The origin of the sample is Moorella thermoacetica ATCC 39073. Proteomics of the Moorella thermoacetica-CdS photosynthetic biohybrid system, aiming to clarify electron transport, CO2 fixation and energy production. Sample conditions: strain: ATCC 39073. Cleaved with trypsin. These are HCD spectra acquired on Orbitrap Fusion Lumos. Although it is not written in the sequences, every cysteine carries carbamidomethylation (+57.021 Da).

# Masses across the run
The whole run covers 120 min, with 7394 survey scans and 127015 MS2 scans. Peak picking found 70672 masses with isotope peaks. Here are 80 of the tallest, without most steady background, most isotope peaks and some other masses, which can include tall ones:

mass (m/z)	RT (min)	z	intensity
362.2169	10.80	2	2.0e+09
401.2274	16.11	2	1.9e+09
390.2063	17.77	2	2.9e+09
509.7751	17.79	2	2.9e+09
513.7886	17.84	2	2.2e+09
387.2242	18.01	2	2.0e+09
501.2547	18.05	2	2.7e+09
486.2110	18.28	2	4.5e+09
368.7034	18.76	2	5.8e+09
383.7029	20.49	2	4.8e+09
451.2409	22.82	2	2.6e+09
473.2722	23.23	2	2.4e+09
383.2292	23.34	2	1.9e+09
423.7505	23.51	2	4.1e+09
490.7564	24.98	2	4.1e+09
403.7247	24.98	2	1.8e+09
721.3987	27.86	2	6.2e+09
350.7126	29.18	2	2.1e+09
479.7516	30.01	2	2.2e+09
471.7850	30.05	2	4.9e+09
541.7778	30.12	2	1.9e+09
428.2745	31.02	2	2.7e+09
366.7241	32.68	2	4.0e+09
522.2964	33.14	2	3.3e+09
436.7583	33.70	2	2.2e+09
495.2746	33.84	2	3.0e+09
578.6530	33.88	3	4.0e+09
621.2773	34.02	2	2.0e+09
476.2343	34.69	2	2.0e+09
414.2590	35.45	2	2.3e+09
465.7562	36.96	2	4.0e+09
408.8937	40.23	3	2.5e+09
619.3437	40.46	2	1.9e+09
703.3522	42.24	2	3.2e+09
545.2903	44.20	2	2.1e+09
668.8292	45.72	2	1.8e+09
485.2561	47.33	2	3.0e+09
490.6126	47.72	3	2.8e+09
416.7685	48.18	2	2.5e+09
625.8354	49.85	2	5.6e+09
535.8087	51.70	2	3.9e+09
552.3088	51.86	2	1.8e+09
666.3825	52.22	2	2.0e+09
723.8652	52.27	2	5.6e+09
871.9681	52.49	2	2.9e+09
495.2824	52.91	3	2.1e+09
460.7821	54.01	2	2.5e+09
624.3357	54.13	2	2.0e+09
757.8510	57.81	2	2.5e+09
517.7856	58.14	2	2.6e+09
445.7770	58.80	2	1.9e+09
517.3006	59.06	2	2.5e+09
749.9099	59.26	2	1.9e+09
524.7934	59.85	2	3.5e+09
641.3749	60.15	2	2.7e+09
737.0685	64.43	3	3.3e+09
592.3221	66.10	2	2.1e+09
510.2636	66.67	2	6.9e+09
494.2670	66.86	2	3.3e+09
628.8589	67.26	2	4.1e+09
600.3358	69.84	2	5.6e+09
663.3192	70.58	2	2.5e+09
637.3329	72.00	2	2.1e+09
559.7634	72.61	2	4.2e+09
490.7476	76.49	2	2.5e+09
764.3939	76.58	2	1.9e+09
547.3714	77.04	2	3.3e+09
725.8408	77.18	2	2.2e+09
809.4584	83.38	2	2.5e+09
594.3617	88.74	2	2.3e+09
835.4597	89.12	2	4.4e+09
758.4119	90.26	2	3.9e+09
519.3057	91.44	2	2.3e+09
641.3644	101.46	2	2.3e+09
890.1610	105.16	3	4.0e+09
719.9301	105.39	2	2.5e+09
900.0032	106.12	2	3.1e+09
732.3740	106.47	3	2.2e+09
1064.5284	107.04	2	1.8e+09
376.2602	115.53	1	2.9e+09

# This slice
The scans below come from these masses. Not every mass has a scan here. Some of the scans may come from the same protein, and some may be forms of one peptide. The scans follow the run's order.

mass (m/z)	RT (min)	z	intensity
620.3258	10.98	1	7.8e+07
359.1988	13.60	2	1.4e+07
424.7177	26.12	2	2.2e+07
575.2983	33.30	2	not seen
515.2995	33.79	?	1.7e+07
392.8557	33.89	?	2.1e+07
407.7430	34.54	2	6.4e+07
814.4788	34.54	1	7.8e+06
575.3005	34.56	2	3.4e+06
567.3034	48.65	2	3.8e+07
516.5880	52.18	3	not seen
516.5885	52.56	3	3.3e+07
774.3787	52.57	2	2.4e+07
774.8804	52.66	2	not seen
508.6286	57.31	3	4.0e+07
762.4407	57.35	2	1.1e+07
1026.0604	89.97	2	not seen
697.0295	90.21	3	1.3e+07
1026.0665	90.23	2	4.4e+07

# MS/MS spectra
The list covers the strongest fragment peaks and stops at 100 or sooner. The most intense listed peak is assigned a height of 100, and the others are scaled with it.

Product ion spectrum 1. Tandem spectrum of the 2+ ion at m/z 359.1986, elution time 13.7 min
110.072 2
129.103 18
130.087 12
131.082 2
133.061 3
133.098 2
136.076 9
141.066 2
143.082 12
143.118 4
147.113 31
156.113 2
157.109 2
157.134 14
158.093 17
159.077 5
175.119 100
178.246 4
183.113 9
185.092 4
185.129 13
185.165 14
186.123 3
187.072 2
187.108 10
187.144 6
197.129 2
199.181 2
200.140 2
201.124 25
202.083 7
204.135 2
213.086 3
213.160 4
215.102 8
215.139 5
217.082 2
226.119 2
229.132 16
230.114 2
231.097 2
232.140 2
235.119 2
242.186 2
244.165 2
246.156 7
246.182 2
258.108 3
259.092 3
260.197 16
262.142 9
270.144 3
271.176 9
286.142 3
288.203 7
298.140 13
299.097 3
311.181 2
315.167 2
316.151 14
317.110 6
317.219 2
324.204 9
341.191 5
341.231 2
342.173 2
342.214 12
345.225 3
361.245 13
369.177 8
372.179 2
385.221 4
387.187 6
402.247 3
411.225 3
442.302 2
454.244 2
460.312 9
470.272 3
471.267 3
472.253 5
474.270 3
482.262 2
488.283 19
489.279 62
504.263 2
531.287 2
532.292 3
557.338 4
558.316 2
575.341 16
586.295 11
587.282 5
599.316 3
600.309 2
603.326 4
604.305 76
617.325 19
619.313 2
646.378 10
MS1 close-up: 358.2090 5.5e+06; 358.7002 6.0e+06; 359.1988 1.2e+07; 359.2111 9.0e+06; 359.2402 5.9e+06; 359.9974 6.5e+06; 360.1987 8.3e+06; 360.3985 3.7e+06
Matched peaks: -
Putative IDs: none found
A peptide near this m/z would explain some peaks: AADVTIK, 2+, precursor 359.21. Ions: b2 at 143.082; y1 at 147.113; b3 at 258.108; y2 at 260.197; y3 at 361.245; y4 at 460.312; y5 at 575.341; y6 at 646.378

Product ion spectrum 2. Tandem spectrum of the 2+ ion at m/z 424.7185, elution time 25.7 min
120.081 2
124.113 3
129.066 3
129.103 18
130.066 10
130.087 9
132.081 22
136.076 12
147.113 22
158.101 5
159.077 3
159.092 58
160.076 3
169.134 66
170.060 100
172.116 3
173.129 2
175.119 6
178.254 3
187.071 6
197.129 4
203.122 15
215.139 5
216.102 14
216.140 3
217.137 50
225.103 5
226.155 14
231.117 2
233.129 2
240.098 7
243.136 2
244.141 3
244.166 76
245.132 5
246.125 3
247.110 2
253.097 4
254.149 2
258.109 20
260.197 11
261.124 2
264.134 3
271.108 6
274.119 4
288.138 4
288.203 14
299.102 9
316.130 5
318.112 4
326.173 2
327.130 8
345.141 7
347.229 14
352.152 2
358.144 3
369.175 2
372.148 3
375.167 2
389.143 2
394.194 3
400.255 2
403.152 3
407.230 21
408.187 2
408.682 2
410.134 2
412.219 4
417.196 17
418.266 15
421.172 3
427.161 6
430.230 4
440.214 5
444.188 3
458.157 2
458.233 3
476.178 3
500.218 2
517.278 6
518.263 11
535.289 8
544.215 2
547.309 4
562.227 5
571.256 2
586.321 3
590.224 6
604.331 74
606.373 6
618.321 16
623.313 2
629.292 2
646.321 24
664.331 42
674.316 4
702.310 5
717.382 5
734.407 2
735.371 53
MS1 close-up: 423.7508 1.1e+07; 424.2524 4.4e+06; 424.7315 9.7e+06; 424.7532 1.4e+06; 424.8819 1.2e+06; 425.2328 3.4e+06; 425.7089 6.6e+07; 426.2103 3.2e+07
Matched peaks: y1 at 175.119; y2 at 288.203; y6 at 618.321; b2 at 231.117; b7 at 674.316; a2 at 203.122; a7 at 646.321
Putative IDs:
1) MVSAGDLR (prob. 0.90)
From: Peptidase M20D, amidohydrolase (Moth_1962, Q2RH29)
Looks chimeric with: IMGEASLK, 2+, precursor 424.73. Ions: y1 at 147.113; b2 at 245.132; y2 at 260.197; y3 at 347.229; y4 at 418.266; y5 at 547.309; y6 at 604.331; y7 at 735.371

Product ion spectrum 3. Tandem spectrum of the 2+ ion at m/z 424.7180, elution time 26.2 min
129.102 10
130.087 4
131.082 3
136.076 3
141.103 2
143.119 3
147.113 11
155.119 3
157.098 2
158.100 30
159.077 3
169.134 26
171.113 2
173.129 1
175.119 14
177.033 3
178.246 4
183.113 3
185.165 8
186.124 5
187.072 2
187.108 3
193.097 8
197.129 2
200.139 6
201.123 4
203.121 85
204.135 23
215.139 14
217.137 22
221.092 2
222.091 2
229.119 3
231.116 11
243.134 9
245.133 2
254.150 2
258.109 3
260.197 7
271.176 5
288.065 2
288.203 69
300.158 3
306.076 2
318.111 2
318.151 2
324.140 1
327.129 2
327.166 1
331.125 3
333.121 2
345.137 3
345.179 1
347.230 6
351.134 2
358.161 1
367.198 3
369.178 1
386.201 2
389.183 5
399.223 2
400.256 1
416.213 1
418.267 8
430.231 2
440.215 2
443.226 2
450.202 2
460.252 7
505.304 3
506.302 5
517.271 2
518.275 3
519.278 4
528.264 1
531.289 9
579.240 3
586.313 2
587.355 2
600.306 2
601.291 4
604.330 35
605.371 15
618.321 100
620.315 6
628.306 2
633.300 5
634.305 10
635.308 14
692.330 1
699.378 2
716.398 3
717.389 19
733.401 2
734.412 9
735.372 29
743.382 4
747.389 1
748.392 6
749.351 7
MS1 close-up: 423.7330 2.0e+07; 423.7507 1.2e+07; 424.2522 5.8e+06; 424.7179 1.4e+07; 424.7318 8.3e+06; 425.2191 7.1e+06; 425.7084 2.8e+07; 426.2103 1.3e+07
Same precursor as scan 2 and at about the same time. Recurring here: scan 2's b2, y1, y2 and y6.
Matched peaks: y1 at 175.119; y2 at 288.203; y4 at 460.252; y5 at 531.289; y6 at 618.321; y7 at 717.389; b2 at 231.116; b3 at 318.151; b4 at 389.183; y2-NH3 at 271.176; y3-NH3 at 386.201; y4-NH3 at 443.226; y6-H2O at 600.306; y6-NH3 at 601.291; y7-H2O at 699.378; a2 at 203.121; SA-CO internal at 131.082; SA internal at 159.077; VS internal at 187.108; DL-CO internal at 201.123; DL internal at 229.119; SAGD internal at 331.125
Putative IDs:
1) MVSAGDLR (prob. 0.99)
From: Peptidase M20D, amidohydrolase (Moth_1962, Q2RH29)
Looks chimeric with: IMGEASLK, 2+, precursor 424.73. Ions: y1 at 147.113; b2 at 245.133; y2 at 260.197; y3 at 347.230; y4 at 418.267; y6 at 604.330; y7 at 735.372

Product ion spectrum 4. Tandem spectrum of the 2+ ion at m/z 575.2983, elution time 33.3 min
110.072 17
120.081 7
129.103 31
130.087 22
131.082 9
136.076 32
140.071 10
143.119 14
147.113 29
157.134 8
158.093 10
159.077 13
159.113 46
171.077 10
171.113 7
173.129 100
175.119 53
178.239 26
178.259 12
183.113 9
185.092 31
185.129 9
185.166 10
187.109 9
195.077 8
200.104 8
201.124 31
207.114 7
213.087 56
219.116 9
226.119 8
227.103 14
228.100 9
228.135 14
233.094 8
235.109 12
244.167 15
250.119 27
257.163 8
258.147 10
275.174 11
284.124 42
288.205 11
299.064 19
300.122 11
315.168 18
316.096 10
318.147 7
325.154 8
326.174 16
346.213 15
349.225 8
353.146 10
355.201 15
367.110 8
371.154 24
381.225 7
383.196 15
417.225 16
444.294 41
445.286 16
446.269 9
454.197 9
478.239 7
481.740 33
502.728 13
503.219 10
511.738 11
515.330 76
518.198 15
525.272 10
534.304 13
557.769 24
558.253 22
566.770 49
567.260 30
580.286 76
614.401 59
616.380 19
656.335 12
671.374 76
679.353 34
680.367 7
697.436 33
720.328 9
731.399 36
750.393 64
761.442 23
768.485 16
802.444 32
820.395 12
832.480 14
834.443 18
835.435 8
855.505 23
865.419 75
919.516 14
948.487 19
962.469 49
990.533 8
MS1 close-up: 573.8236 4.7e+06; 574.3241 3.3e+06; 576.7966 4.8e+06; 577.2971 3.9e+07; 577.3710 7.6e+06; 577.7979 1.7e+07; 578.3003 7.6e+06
Matched peaks: y1 at 175.119; y2 at 288.205; y4 at 444.294; y5 at 515.330; y6 at 614.401; y7 at 761.442; y7(2+) at 381.225; y8 at 832.480; y9 at 919.516; y1-NH3 at 158.093; y7-CH4SO at 697.436; y7-CH4SO(2+) at 349.225; y9-CH4SO at 855.505; b2-H2O at 213.087; b3-H2O at 300.122; b4-H2O at 371.154; b5-H2O at 518.198
Putative IDs:
1) ETSAM(ox)VAGVLR (prob. 0.99)
From: Peptidase M20D, amidohydrolase (Moth_1962, Q2RH29)

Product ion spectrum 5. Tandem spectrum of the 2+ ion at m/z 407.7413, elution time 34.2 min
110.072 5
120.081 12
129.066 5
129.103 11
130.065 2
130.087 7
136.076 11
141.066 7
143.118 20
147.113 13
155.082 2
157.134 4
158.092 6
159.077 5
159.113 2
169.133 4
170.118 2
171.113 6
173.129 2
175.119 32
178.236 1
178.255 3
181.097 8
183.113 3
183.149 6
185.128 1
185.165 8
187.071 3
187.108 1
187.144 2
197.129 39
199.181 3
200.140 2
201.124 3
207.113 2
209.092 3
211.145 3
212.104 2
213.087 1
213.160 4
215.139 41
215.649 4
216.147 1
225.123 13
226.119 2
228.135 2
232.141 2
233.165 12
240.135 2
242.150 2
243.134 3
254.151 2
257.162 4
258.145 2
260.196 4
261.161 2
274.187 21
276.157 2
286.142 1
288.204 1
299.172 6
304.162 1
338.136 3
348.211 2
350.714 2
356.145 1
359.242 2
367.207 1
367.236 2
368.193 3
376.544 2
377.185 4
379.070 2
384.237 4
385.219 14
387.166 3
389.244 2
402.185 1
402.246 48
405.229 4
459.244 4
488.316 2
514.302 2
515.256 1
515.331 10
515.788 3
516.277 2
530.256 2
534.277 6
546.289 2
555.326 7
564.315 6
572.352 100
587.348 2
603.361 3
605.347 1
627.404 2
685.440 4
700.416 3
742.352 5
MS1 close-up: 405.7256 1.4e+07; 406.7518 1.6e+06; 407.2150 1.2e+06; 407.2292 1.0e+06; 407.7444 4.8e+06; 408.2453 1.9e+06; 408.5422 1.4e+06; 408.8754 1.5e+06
Matched peaks: y1 at 175.119; y2 at 274.187; y3 at 402.246; y4 at 515.331; y5 at 572.352; y6 at 685.440; b2 at 243.134; y1-NH3 at 158.092; y2-NH3 at 257.162; y3-H2O at 384.237; y3-NH3 at 385.219; y5-NH3 at 555.326; b2-H2O at 225.123; a2 at 215.139; LG-CO internal at 143.118; LG internal at 171.113; QV-CO internal at 200.140; QV internal at 228.135; LQ internal at 242.150; GLQ internal at 299.172
Putative IDs:
1) ELGLQVR (prob. 0.99)
From: Peptidase M20D, amidohydrolase (Moth_1962, Q2RH29)

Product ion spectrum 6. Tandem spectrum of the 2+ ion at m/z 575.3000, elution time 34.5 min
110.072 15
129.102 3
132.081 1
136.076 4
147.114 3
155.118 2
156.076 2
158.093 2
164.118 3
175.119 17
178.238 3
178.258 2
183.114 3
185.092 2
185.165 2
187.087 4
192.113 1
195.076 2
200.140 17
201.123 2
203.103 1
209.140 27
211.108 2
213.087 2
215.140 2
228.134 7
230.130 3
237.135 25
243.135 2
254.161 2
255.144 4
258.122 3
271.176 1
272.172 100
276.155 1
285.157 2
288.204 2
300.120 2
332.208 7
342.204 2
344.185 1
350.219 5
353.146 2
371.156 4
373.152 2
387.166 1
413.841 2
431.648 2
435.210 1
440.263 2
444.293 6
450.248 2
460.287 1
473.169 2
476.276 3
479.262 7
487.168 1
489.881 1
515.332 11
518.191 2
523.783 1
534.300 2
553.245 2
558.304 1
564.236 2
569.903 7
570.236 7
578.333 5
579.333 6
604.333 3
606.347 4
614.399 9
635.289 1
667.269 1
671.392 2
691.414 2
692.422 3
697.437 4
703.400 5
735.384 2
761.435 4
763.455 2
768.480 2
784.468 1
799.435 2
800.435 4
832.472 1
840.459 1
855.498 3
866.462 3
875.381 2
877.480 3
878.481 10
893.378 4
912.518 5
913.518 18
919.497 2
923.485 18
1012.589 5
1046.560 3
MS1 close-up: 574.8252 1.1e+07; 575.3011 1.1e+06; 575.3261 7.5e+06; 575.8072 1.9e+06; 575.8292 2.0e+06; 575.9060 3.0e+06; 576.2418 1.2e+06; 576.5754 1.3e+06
Same precursor as scan 4. Recurring here: scan 4's y1, y2, y4, y5, y6, y7, y8 and y9.
Matched peaks: y1 at 175.119; y2 at 288.204; y4 at 444.293; y5 at 515.332; y6 at 614.399; y7 at 761.435; y8 at 832.472; y9 at 919.497; y1-NH3 at 158.093; y2-NH3 at 271.176; y7-CH4SO at 697.437; b2-H2O at 213.087; b3-H2O at 300.120; b4-H2O at 371.156; b5-H2O at 518.191; a2 at 203.103
Putative IDs:
1) ETSAM(ox)VAGVLR (prob. 0.90)
From: Peptidase M20D, amidohydrolase (Moth_1962, Q2RH29)
Looks chimeric with: HVIEVLADPR, 2+, precursor 574.83. Ions: b2 at 237.135; y2 at 272.172; b3 at 350.219; b4 at 479.262; b5 at 578.333; b6 at 691.414; y7 at 799.435; b8 at 877.480; y8 at 912.518

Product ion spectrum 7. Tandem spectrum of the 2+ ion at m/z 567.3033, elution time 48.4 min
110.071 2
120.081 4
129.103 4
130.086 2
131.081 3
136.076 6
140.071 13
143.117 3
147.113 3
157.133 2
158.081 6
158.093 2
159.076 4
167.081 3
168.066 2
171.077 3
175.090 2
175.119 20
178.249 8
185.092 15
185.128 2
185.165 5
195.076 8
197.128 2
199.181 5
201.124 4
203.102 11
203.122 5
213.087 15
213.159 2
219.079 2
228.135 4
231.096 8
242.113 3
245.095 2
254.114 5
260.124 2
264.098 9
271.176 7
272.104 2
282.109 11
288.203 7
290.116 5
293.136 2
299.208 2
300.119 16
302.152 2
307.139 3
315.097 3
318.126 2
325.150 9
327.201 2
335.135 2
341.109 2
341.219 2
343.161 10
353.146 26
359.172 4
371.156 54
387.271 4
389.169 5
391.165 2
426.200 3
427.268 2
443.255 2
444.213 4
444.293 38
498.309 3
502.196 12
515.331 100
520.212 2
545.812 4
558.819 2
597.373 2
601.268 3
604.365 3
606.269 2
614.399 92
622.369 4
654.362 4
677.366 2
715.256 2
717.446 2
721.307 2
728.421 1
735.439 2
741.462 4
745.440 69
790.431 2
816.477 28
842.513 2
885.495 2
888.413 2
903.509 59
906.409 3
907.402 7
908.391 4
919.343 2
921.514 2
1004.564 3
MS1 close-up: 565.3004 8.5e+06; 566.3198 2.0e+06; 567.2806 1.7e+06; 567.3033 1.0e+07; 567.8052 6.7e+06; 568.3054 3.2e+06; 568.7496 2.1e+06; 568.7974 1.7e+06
Against scan 4, this peptide measures about 15.99 Da lighter. Shared peaks include that scan's y1, y2, y4, y5 and y6. Moved by the same mass: that scan's y7 to 745.440, y8 to 816.477, y9 to 903.509.
Matched peaks: y1 at 175.119; y2 at 288.203; y3 at 387.271; y4 at 444.293; y5 at 515.331; y6 at 614.399; y7 at 745.440; y8 at 816.477; y9 at 903.509; y10 at 1004.564; b2 at 231.096; b3 at 318.126; b4 at 389.169; b5 at 520.212; y1-NH3 at 158.093; y2-NH3 at 271.176; y4-NH3 at 427.268; y5-NH3 at 498.309; y6-NH3 at 597.373; y9-H2O at 885.495; y9-H2O(2+) at 443.255; b2-H2O at 213.087; b3-H2O at 300.119; b4-H2O at 371.156; b5-H2O at 502.196; b6-H2O at 601.268; a2 at 203.102; SA-CO internal at 131.081; SA internal at 159.076; VL-CO internal at 185.165; VL internal at 213.159; VAG internal at 228.135; TSA-H2O internal at 242.113; TSA internal at 260.124; SAM-H2O internal at 272.104; SAM internal at 290.116; AMV internal at 302.152; VAGV internal at 327.201; AGVL internal at 341.219; TSAM internal at 391.165
Putative IDs:
1) ETSAMVAGVLR (prob. 0.99)
From: Peptidase M20D, amidohydrolase (Moth_1962, Q2RH29)

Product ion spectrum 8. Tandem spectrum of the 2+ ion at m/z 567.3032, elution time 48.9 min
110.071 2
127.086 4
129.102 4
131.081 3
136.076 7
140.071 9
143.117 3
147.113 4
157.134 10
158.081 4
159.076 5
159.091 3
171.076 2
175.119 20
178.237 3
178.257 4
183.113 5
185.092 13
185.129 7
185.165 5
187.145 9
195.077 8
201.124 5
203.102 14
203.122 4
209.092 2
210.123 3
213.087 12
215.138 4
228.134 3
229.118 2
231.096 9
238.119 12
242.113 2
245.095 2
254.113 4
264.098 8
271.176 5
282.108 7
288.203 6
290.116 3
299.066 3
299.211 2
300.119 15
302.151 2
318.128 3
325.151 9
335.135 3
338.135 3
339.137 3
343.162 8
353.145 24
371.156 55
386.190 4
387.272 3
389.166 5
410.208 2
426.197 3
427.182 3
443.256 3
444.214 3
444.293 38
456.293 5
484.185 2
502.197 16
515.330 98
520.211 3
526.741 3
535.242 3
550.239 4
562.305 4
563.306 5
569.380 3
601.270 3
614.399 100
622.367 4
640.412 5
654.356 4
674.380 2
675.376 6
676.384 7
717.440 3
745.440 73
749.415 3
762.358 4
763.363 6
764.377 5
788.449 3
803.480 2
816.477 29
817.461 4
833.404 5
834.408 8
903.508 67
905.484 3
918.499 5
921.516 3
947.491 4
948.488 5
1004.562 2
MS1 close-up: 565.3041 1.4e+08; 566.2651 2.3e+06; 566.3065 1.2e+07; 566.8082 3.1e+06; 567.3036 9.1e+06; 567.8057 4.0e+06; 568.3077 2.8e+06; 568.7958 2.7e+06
Same precursor as scan 7 and at about the same time. Recurring here: scan 7's y3, y4, y5, y6, y7, y8, y9 and y10.
Matched peaks: y1 at 175.119; y2 at 288.203; y3 at 387.272; y4 at 444.293; y5 at 515.330; y6 at 614.399; y7 at 745.440; y8 at 816.477; y9 at 903.508; y10 at 1004.562; b2 at 231.096; b3 at 318.128; b4 at 389.166; b5 at 520.211; y2-NH3 at 271.176; y9-H2O(2+) at 443.256; b2-H2O at 213.087; b3-H2O at 300.119; b4-H2O at 371.156; b5-H2O at 502.197; b6-H2O at 601.270; a2 at 203.102; SA-CO internal at 131.081; SA internal at 159.076; VAG internal at 228.134; SAM internal at 290.116; AMV internal at 302.151
Putative IDs:
1) ETSAMVAGVLR (prob. 0.99)
From: Peptidase M20D, amidohydrolase (Moth_1962, Q2RH29)

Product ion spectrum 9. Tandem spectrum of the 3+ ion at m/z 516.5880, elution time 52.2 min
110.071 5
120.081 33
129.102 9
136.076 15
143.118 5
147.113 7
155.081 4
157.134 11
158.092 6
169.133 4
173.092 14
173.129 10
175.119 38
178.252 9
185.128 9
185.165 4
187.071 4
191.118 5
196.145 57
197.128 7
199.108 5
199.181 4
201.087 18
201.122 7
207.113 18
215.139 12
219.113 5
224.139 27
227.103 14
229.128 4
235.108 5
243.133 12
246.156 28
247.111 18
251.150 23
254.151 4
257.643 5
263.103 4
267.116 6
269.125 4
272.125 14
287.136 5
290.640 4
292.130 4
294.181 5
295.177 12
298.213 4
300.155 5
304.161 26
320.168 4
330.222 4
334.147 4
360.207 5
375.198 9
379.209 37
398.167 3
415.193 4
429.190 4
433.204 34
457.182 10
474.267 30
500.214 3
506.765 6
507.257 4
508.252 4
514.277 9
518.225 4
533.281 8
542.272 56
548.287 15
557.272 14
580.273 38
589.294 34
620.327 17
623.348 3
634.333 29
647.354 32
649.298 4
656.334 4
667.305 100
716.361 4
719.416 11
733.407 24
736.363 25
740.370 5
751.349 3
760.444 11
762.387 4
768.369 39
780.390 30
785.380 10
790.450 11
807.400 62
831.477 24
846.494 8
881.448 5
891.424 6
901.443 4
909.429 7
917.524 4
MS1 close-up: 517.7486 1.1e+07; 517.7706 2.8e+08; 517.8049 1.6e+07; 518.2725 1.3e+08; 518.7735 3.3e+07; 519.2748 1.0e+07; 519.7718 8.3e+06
Matched peaks: y1 at 175.119; y2 at 304.161; y3 at 433.204; y4 at 580.273; y4(2+) at 290.640; y5 at 667.305; y6 at 780.390; y7 at 909.429; b2 at 251.150; b3 at 379.209; b4 at 542.272; b5(2+) at 320.168; b6 at 768.369; b7 at 881.448; y1-NH3 at 158.092; y2-NH3 at 287.136; y3-H2O at 415.193; y7-H2O at 891.424; b6-NH3 at 751.349; a4 at 514.277; a6 at 740.370; HQY internal at 429.190; QYPE internal at 518.225; imm(H) at 110.071; imm(F) at 120.081; imm(Y) at 136.076
Putative IDs:
1) LHQYPELSFEER (prob. 0.99)
From: Peptidase M20D, amidohydrolase (Moth_1962, Q2RH29)
Looks chimeric with: AEAIVMLER, 2+, precursor 516.28. Ions: b2 at 201.087; b3 at 272.125; y4 at 548.287; y5 at 647.354; y6 at 760.444; y7 at 831.477

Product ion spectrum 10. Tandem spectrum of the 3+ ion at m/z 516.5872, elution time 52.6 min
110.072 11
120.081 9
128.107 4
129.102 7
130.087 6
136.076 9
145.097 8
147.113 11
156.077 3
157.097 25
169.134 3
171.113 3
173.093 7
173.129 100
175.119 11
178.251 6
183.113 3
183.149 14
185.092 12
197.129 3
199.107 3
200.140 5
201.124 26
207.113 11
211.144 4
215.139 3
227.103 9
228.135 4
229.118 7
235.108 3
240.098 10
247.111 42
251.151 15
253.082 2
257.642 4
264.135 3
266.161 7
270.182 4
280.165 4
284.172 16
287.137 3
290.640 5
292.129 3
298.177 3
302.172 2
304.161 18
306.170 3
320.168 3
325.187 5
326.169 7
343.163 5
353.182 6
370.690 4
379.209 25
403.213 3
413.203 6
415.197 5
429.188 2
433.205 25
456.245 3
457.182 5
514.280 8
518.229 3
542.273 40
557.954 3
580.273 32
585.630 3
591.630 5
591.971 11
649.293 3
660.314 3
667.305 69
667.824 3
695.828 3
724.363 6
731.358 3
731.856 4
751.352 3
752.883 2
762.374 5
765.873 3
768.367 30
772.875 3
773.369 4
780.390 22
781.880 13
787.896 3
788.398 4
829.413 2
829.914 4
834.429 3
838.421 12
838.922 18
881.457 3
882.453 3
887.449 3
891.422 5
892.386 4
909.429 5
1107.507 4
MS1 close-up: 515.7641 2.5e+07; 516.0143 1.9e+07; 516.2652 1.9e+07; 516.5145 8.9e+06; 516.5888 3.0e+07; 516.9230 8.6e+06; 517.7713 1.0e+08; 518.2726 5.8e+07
The same precursor as scan 9 and at about the same time. Shared peaks include scan 9's y1, y2, y3, y4, y4(2+), y5, y6 and y7.
Matched peaks: y1 at 175.119; y2 at 304.161; y3 at 433.205; y4 at 580.273; y4(2+) at 290.640; y5 at 667.305; y6 at 780.390; y7 at 909.429; b2 at 251.151; b3 at 379.209; b4 at 542.273; b5(2+) at 320.168; b6 at 768.367; b7 at 881.457; y2-NH3 at 287.137; y3-H2O at 415.197; y5-H2O at 649.293; y6-H2O at 762.374; y7-H2O at 891.422; a4 at 514.280; HQY internal at 429.188; imm(H) at 110.072; imm(F) at 120.081; imm(Y) at 136.076
Putative IDs:
1) LHQYPELSFEER (prob. 0.99)
From: Peptidase M20D, amidohydrolase (Moth_1962, Q2RH29)

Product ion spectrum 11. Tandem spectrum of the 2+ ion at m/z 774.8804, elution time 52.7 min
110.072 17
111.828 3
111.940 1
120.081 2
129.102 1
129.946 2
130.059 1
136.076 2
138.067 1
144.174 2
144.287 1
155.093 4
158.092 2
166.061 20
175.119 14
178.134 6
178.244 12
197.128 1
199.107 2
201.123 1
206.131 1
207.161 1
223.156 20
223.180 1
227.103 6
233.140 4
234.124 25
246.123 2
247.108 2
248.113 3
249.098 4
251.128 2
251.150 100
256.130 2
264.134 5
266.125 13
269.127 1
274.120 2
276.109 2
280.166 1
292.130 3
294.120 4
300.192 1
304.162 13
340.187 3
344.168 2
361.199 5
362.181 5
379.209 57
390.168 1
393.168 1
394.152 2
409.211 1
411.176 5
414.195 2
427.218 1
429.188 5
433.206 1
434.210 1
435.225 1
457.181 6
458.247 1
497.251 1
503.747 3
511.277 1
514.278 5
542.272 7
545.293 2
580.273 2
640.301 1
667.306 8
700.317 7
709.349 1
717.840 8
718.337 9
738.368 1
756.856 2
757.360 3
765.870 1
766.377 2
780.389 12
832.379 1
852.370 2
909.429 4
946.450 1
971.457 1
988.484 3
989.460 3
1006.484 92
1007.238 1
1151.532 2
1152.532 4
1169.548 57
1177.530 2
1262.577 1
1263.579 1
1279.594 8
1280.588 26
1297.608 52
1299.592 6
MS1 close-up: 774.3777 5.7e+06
Matched peaks: y1 at 175.119; y2 at 304.162; y3 at 433.206; y4 at 580.273; y5 at 667.306; y6 at 780.389; y7 at 909.429; y8 at 1006.484; y8(2+) at 503.747; y9 at 1169.548; y10 at 1297.608; y11(2+) at 717.840; b2 at 251.150; b3 at 379.209; b4 at 542.272; y1-NH3 at 158.092; y8-H2O at 988.484; y8-NH3 at 989.460; y9-H2O at 1151.532; y9-NH3 at 1152.532; y10-H2O at 1279.594; y10-NH3 at 1280.588; y10-H2O(2+) at 640.301; b2-H2O at 233.140; b3-H2O at 361.199; b3-NH3 at 362.181; a2 at 223.156; a4 at 514.278; precursor-NH3(2+) at 765.870; PE-CO internal at 199.107; LS internal at 201.123; PE internal at 227.103; QY-CO internal at 264.134; HQ internal at 266.125; QY internal at 292.130; PEL internal at 340.187; YPE internal at 390.168; PELS internal at 427.218; HQY internal at 429.188; imm(H) at 110.072; imm(F) at 120.081; imm(Y) at 136.076; y11(2+)+i at 718.337; precursor-NH3(2+)+i at 766.377
Putative IDs:
1) LHQYPELSFEER selected as M+1 (prob. 0.99)
From: Peptidase M20D, amidohydrolase (Moth_1962, Q2RH29)

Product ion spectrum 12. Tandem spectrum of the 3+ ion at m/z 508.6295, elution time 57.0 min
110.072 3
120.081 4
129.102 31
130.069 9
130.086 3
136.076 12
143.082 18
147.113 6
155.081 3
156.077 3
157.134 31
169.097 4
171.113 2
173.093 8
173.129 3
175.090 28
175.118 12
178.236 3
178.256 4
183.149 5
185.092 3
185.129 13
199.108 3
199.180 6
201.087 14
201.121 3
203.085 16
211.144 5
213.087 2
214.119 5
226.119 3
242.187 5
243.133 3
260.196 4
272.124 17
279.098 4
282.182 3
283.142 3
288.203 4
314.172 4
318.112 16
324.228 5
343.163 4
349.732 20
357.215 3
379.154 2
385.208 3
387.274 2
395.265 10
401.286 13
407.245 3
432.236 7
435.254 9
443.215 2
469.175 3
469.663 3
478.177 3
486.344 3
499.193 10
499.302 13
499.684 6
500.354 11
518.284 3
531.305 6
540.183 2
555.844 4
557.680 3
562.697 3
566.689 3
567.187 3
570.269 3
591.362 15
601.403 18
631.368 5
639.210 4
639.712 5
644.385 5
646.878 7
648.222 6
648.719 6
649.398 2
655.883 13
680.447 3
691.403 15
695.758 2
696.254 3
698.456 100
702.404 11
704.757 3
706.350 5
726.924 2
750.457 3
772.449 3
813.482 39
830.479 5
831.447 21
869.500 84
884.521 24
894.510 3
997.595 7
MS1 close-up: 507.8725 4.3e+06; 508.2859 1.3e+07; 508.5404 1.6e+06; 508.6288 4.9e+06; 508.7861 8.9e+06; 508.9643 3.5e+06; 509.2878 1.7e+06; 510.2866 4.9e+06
Matched peaks: y1 at 175.118; y3 at 432.236; y4 at 531.305; y5 at 644.385; y6 at 772.449; y7 at 869.500; y7(2+) at 435.254; y8 at 997.595; y8(2+) at 499.302; y9(2+) at 555.844; y10(2+) at 591.362; y11(2+) at 655.883; y12(2+) at 691.403; y13(2+) at 726.924; b2 at 143.082; b3 at 214.119; b4 at 343.163; y11-H2O(2+) at 646.878; AAE internal at 272.124; EAL internal at 314.172; AEAL internal at 385.208
Putative IDs:
1) AAAEALKPQLVAWR (prob. 0.99)
From: Peptidase M20D, amidohydrolase (Moth_1962, Q2RH29)
Looks chimeric with: MADPTVILR, 2+, precursor 508.28. Ions: b2 at 203.085; y2 at 288.203; b3 at 318.112; y3 at 401.286; y4 at 500.354; y5 at 601.403; y6 at 698.456; y7 at 813.482; y8 at 884.521

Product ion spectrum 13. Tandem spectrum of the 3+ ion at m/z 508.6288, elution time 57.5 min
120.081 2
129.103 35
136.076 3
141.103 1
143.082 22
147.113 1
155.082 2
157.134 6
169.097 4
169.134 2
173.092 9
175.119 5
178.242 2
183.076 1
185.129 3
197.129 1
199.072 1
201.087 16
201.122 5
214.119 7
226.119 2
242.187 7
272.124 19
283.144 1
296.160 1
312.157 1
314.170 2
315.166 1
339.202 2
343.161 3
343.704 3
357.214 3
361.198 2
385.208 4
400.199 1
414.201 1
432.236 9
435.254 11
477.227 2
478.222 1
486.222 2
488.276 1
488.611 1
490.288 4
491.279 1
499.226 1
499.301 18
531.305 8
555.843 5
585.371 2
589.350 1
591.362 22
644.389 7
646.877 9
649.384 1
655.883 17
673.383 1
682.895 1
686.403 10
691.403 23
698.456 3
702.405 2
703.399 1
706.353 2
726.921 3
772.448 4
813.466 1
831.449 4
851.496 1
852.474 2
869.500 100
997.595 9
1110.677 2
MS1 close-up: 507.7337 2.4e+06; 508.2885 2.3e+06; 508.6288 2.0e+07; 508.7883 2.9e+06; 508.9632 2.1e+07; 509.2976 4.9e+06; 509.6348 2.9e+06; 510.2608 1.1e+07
Same precursor as scan 12 and at about the same time. Shared peaks include scan 12's y7(2+), y8, y8(2+), y9(2+), y10(2+), y11(2+), y12(2+) and y13(2+).
Matched peaks: y1 at 175.119; y2 at 361.198; y3 at 432.236; y4 at 531.305; y5 at 644.389; y6 at 772.448; y7 at 869.500; y7(2+) at 435.254; y8 at 997.595; y8(2+) at 499.301; y9 at 1110.677; y9(2+) at 555.843; y10(2+) at 591.362; y11(2+) at 655.883; y12(2+) at 691.403; y13(2+) at 726.921; b2 at 143.082; b3 at 214.119; b4 at 343.161; b5 at 414.201; y7-NH3 at 852.474; y11-H2O(2+) at 646.877; y12-NH3(2+) at 682.895; a4 at 315.166; AL-CO internal at 157.134; AE-CO internal at 173.092; AE-H2O internal at 183.076; AL internal at 185.129; AE internal at 201.087; PQ internal at 226.119; LK internal at 242.187; AAE internal at 272.124; EAL-H2O internal at 296.160; EAL internal at 314.170; PQL internal at 339.202; AEAL internal at 385.208
Putative IDs:
1) AAAEALKPQLVAWR (prob. 0.99)
From: Peptidase M20D, amidohydrolase (Moth_1962, Q2RH29)

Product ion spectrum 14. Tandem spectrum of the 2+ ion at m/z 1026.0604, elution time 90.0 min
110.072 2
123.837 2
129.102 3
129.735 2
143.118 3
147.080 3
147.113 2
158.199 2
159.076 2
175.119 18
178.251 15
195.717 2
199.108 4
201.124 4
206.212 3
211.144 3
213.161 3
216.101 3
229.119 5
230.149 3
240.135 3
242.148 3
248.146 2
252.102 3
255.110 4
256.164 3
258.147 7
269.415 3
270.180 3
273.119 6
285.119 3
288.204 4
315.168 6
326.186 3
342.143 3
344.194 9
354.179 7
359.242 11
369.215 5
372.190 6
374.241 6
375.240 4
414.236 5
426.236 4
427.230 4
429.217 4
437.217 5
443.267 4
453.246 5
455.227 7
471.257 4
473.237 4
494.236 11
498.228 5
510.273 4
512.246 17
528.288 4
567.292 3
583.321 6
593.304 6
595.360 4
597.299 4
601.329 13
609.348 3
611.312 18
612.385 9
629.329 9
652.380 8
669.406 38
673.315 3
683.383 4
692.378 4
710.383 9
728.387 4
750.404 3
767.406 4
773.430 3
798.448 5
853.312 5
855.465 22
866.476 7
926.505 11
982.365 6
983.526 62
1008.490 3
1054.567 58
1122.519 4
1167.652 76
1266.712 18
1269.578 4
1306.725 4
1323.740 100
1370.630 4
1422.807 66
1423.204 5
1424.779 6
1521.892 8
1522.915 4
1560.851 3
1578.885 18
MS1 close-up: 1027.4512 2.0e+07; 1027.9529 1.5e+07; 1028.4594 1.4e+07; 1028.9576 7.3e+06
Matched peaks: y1 at 175.119; y2 at 288.204; y3 at 359.242; y6 at 612.385; y7 at 669.406; y8 at 798.448; y9 at 855.465; y10 at 926.505; y11 at 983.526; y12 at 1054.567; y13 at 1167.652; y14 at 1266.712; y15 at 1323.740; y16 at 1422.807; y17 at 1521.892; y18 at 1578.885; b3 at 258.147; b4 at 315.168; b5 at 372.190; b6 at 473.237; b8 at 629.329; b9 at 728.387; y6-NH3 at 595.360; y7-NH3 at 652.380; y15-NH3 at 1306.725; b3-H2O at 240.135; b5-H2O at 354.179; b6-H2O at 455.227; b7-H2O at 512.246; b8-H2O at 611.312; b9-H2O at 710.383; b10-H2O at 767.406; b11-H2O at 866.476; a3 at 230.149; a5 at 344.194; a8 at 601.329; GT internal at 159.076; VL internal at 213.161; LAG internal at 242.148; GVV internal at 256.164; GVL internal at 270.180; GGTG internal at 273.119
Putative IDs:
1) SGIGGTGVVGVLAGAGEGPGVALR (prob. 0.90)
From: Peptidase M20D, amidohydrolase (Moth_1962, Q2RH29)

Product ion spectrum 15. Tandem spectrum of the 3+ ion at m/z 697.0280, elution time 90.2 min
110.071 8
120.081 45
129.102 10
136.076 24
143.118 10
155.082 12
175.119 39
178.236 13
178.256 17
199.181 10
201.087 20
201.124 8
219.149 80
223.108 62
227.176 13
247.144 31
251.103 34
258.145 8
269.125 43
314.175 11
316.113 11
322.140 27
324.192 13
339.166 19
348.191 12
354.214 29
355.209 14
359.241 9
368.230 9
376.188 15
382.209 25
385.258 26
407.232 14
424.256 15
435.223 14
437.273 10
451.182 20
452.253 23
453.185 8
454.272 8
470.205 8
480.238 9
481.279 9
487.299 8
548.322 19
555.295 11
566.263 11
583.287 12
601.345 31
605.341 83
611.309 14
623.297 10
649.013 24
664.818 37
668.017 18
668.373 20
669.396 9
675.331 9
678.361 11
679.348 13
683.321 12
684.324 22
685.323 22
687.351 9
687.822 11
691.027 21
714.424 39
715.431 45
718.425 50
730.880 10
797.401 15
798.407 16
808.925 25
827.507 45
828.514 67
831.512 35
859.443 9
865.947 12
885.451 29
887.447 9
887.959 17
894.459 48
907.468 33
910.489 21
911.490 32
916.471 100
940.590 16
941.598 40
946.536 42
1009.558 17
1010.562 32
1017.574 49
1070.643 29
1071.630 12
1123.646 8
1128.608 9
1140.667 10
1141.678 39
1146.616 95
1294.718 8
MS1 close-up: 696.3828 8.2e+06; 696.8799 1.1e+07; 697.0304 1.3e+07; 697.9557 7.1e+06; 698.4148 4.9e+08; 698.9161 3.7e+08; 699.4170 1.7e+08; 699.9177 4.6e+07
Matched peaks: y1 at 175.119; y3 at 359.241; y16(2+) at 730.880; y18(2+) at 808.925; y19(2+) at 859.443; y20(2+) at 887.959; y21(2+) at 916.471; y22(3+) at 649.013; y23(3+) at 668.017; b3 at 258.145; y21-H2O(2+) at 907.468; b8-H2O at 611.309; precursor-H2O(3+) at 691.027
Putative IDs:
1) SGIGGTGVVGVLAGAGEGPGVALR plus a calcium ion in place of two protons (+37.947 Da), site not determined (prob. 0.40)
From: Peptidase M20D, amidohydrolase (Moth_1962, Q2RH29), if the peptide is right

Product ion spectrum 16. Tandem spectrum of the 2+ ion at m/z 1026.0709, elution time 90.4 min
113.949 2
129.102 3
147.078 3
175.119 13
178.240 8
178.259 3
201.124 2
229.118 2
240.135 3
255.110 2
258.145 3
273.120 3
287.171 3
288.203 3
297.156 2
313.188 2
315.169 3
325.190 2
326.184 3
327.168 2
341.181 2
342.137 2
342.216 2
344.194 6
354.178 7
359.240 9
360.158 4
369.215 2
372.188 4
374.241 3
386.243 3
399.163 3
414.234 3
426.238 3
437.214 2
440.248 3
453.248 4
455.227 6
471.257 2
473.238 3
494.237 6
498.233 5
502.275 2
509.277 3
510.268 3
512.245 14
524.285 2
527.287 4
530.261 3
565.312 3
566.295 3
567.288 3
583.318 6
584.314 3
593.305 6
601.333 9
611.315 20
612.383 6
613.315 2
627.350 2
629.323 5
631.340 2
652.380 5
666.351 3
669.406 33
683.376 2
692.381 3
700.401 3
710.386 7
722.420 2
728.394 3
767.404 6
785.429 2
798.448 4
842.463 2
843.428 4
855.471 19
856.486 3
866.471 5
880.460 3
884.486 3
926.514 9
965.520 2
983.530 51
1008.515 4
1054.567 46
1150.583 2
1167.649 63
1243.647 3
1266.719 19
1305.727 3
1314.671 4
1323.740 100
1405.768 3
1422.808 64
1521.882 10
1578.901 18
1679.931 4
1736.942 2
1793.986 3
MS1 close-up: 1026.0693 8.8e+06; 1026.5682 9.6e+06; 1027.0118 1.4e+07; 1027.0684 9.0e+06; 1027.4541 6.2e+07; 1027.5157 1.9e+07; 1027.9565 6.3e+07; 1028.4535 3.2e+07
Same precursor as scan 14 and at about the same time. The peaks in common include that scan's y11, y12, y13, y14, y15, y16, y17 and y18.
Matched peaks: y1 at 175.119; y2 at 288.203; y3 at 359.240; y6 at 612.383; y7 at 669.406; y8 at 798.448; y9 at 855.471; y10 at 926.514; y11 at 983.530; y12 at 1054.567; y13 at 1167.649; y14 at 1266.719; y15 at 1323.740; y16 at 1422.808; y17 at 1521.882; y18 at 1578.901; y21 at 1793.986; b3 at 258.145; b4 at 315.169; b5 at 372.188; b6 at 473.238; b7 at 530.261; b8 at 629.323; b9 at 728.394; b11 at 884.486; y3-NH3 at 342.216; y7-NH3 at 652.380; y11-H2O at 965.520; y15-H2O at 1305.727; b3-H2O at 240.135; b4-H2O at 297.156; b5-H2O at 354.178; b6-H2O at 455.227; b7-H2O at 512.245; b8-H2O at 611.315; b9-H2O at 710.386; b10-H2O at 767.404; b11-H2O at 866.471; a4 at 287.171; a5 at 344.194; a8 at 601.333; a9 at 700.401; a11 at 856.486; GGTG internal at 273.120; GVVG internal at 313.188; PGVA internal at 325.190
Putative IDs:
1) SGIGGTGVVGVLAGAGEGPGVALR (prob. 0.99)
From: Peptidase M20D, amidohydrolase (Moth_1962, Q2RH29)

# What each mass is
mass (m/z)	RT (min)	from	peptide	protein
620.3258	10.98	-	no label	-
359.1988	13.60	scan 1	no label	-
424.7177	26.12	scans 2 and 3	MVSAGDLR	Peptidase M20D, amidohydrolase (Q2RH29)
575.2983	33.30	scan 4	ETSAM(ox)VAGVLR	Peptidase M20D, amidohydrolase (Q2RH29)
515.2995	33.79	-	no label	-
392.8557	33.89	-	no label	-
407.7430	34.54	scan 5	ELGLQVR	Peptidase M20D, amidohydrolase (Q2RH29)
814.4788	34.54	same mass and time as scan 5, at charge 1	ELGLQVR	Peptidase M20D, amidohydrolase (Q2RH29)
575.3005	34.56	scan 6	ETSAM(ox)VAGVLR	Peptidase M20D, amidohydrolase (Q2RH29)
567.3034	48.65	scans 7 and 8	ETSAMVAGVLR	Peptidase M20D, amidohydrolase (Q2RH29)
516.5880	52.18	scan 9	LHQYPELSFEER	Peptidase M20D, amidohydrolase (Q2RH29)
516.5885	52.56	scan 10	LHQYPELSFEER	Peptidase M20D, amidohydrolase (Q2RH29)
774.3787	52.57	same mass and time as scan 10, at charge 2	LHQYPELSFEER	Peptidase M20D, amidohydrolase (Q2RH29)
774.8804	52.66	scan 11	LHQYPELSFEER selected as M+1	Peptidase M20D, amidohydrolase (Q2RH29)
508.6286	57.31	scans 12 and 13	AAAEALKPQLVAWR	Peptidase M20D, amidohydrolase (Q2RH29)
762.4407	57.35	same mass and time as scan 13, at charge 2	AAAEALKPQLVAWR	Peptidase M20D, amidohydrolase (Q2RH29)
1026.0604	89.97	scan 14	SGIGGTGVVGVLAGAGEGPGVALR	Peptidase M20D, amidohydrolase (Q2RH29)
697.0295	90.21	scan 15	SGIGGTGVVGVLAGAGEGPGVALR and a calcium ion in place of two protons (+37.947 Da), position not fixed by the fragments (only a guess)	Peptidase M20D, amidohydrolase (Q2RH29), if the peptide is right
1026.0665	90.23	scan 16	SGIGGTGVVGVLAGAGEGPGVALR	Peptidase M20D, amidohydrolase (Q2RH29)

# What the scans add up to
- Scans 2, 3, 4, 5, 6, 7, 8, 9, 10, 11, 12, 13, 14 and 16: 6 peptides of Peptidase M20D, amidohydrolase (Moth_1962, Q2RH29). These scans cover residues 1-22 and 25-78 of its 396 residues. Scan 15 may belong here too.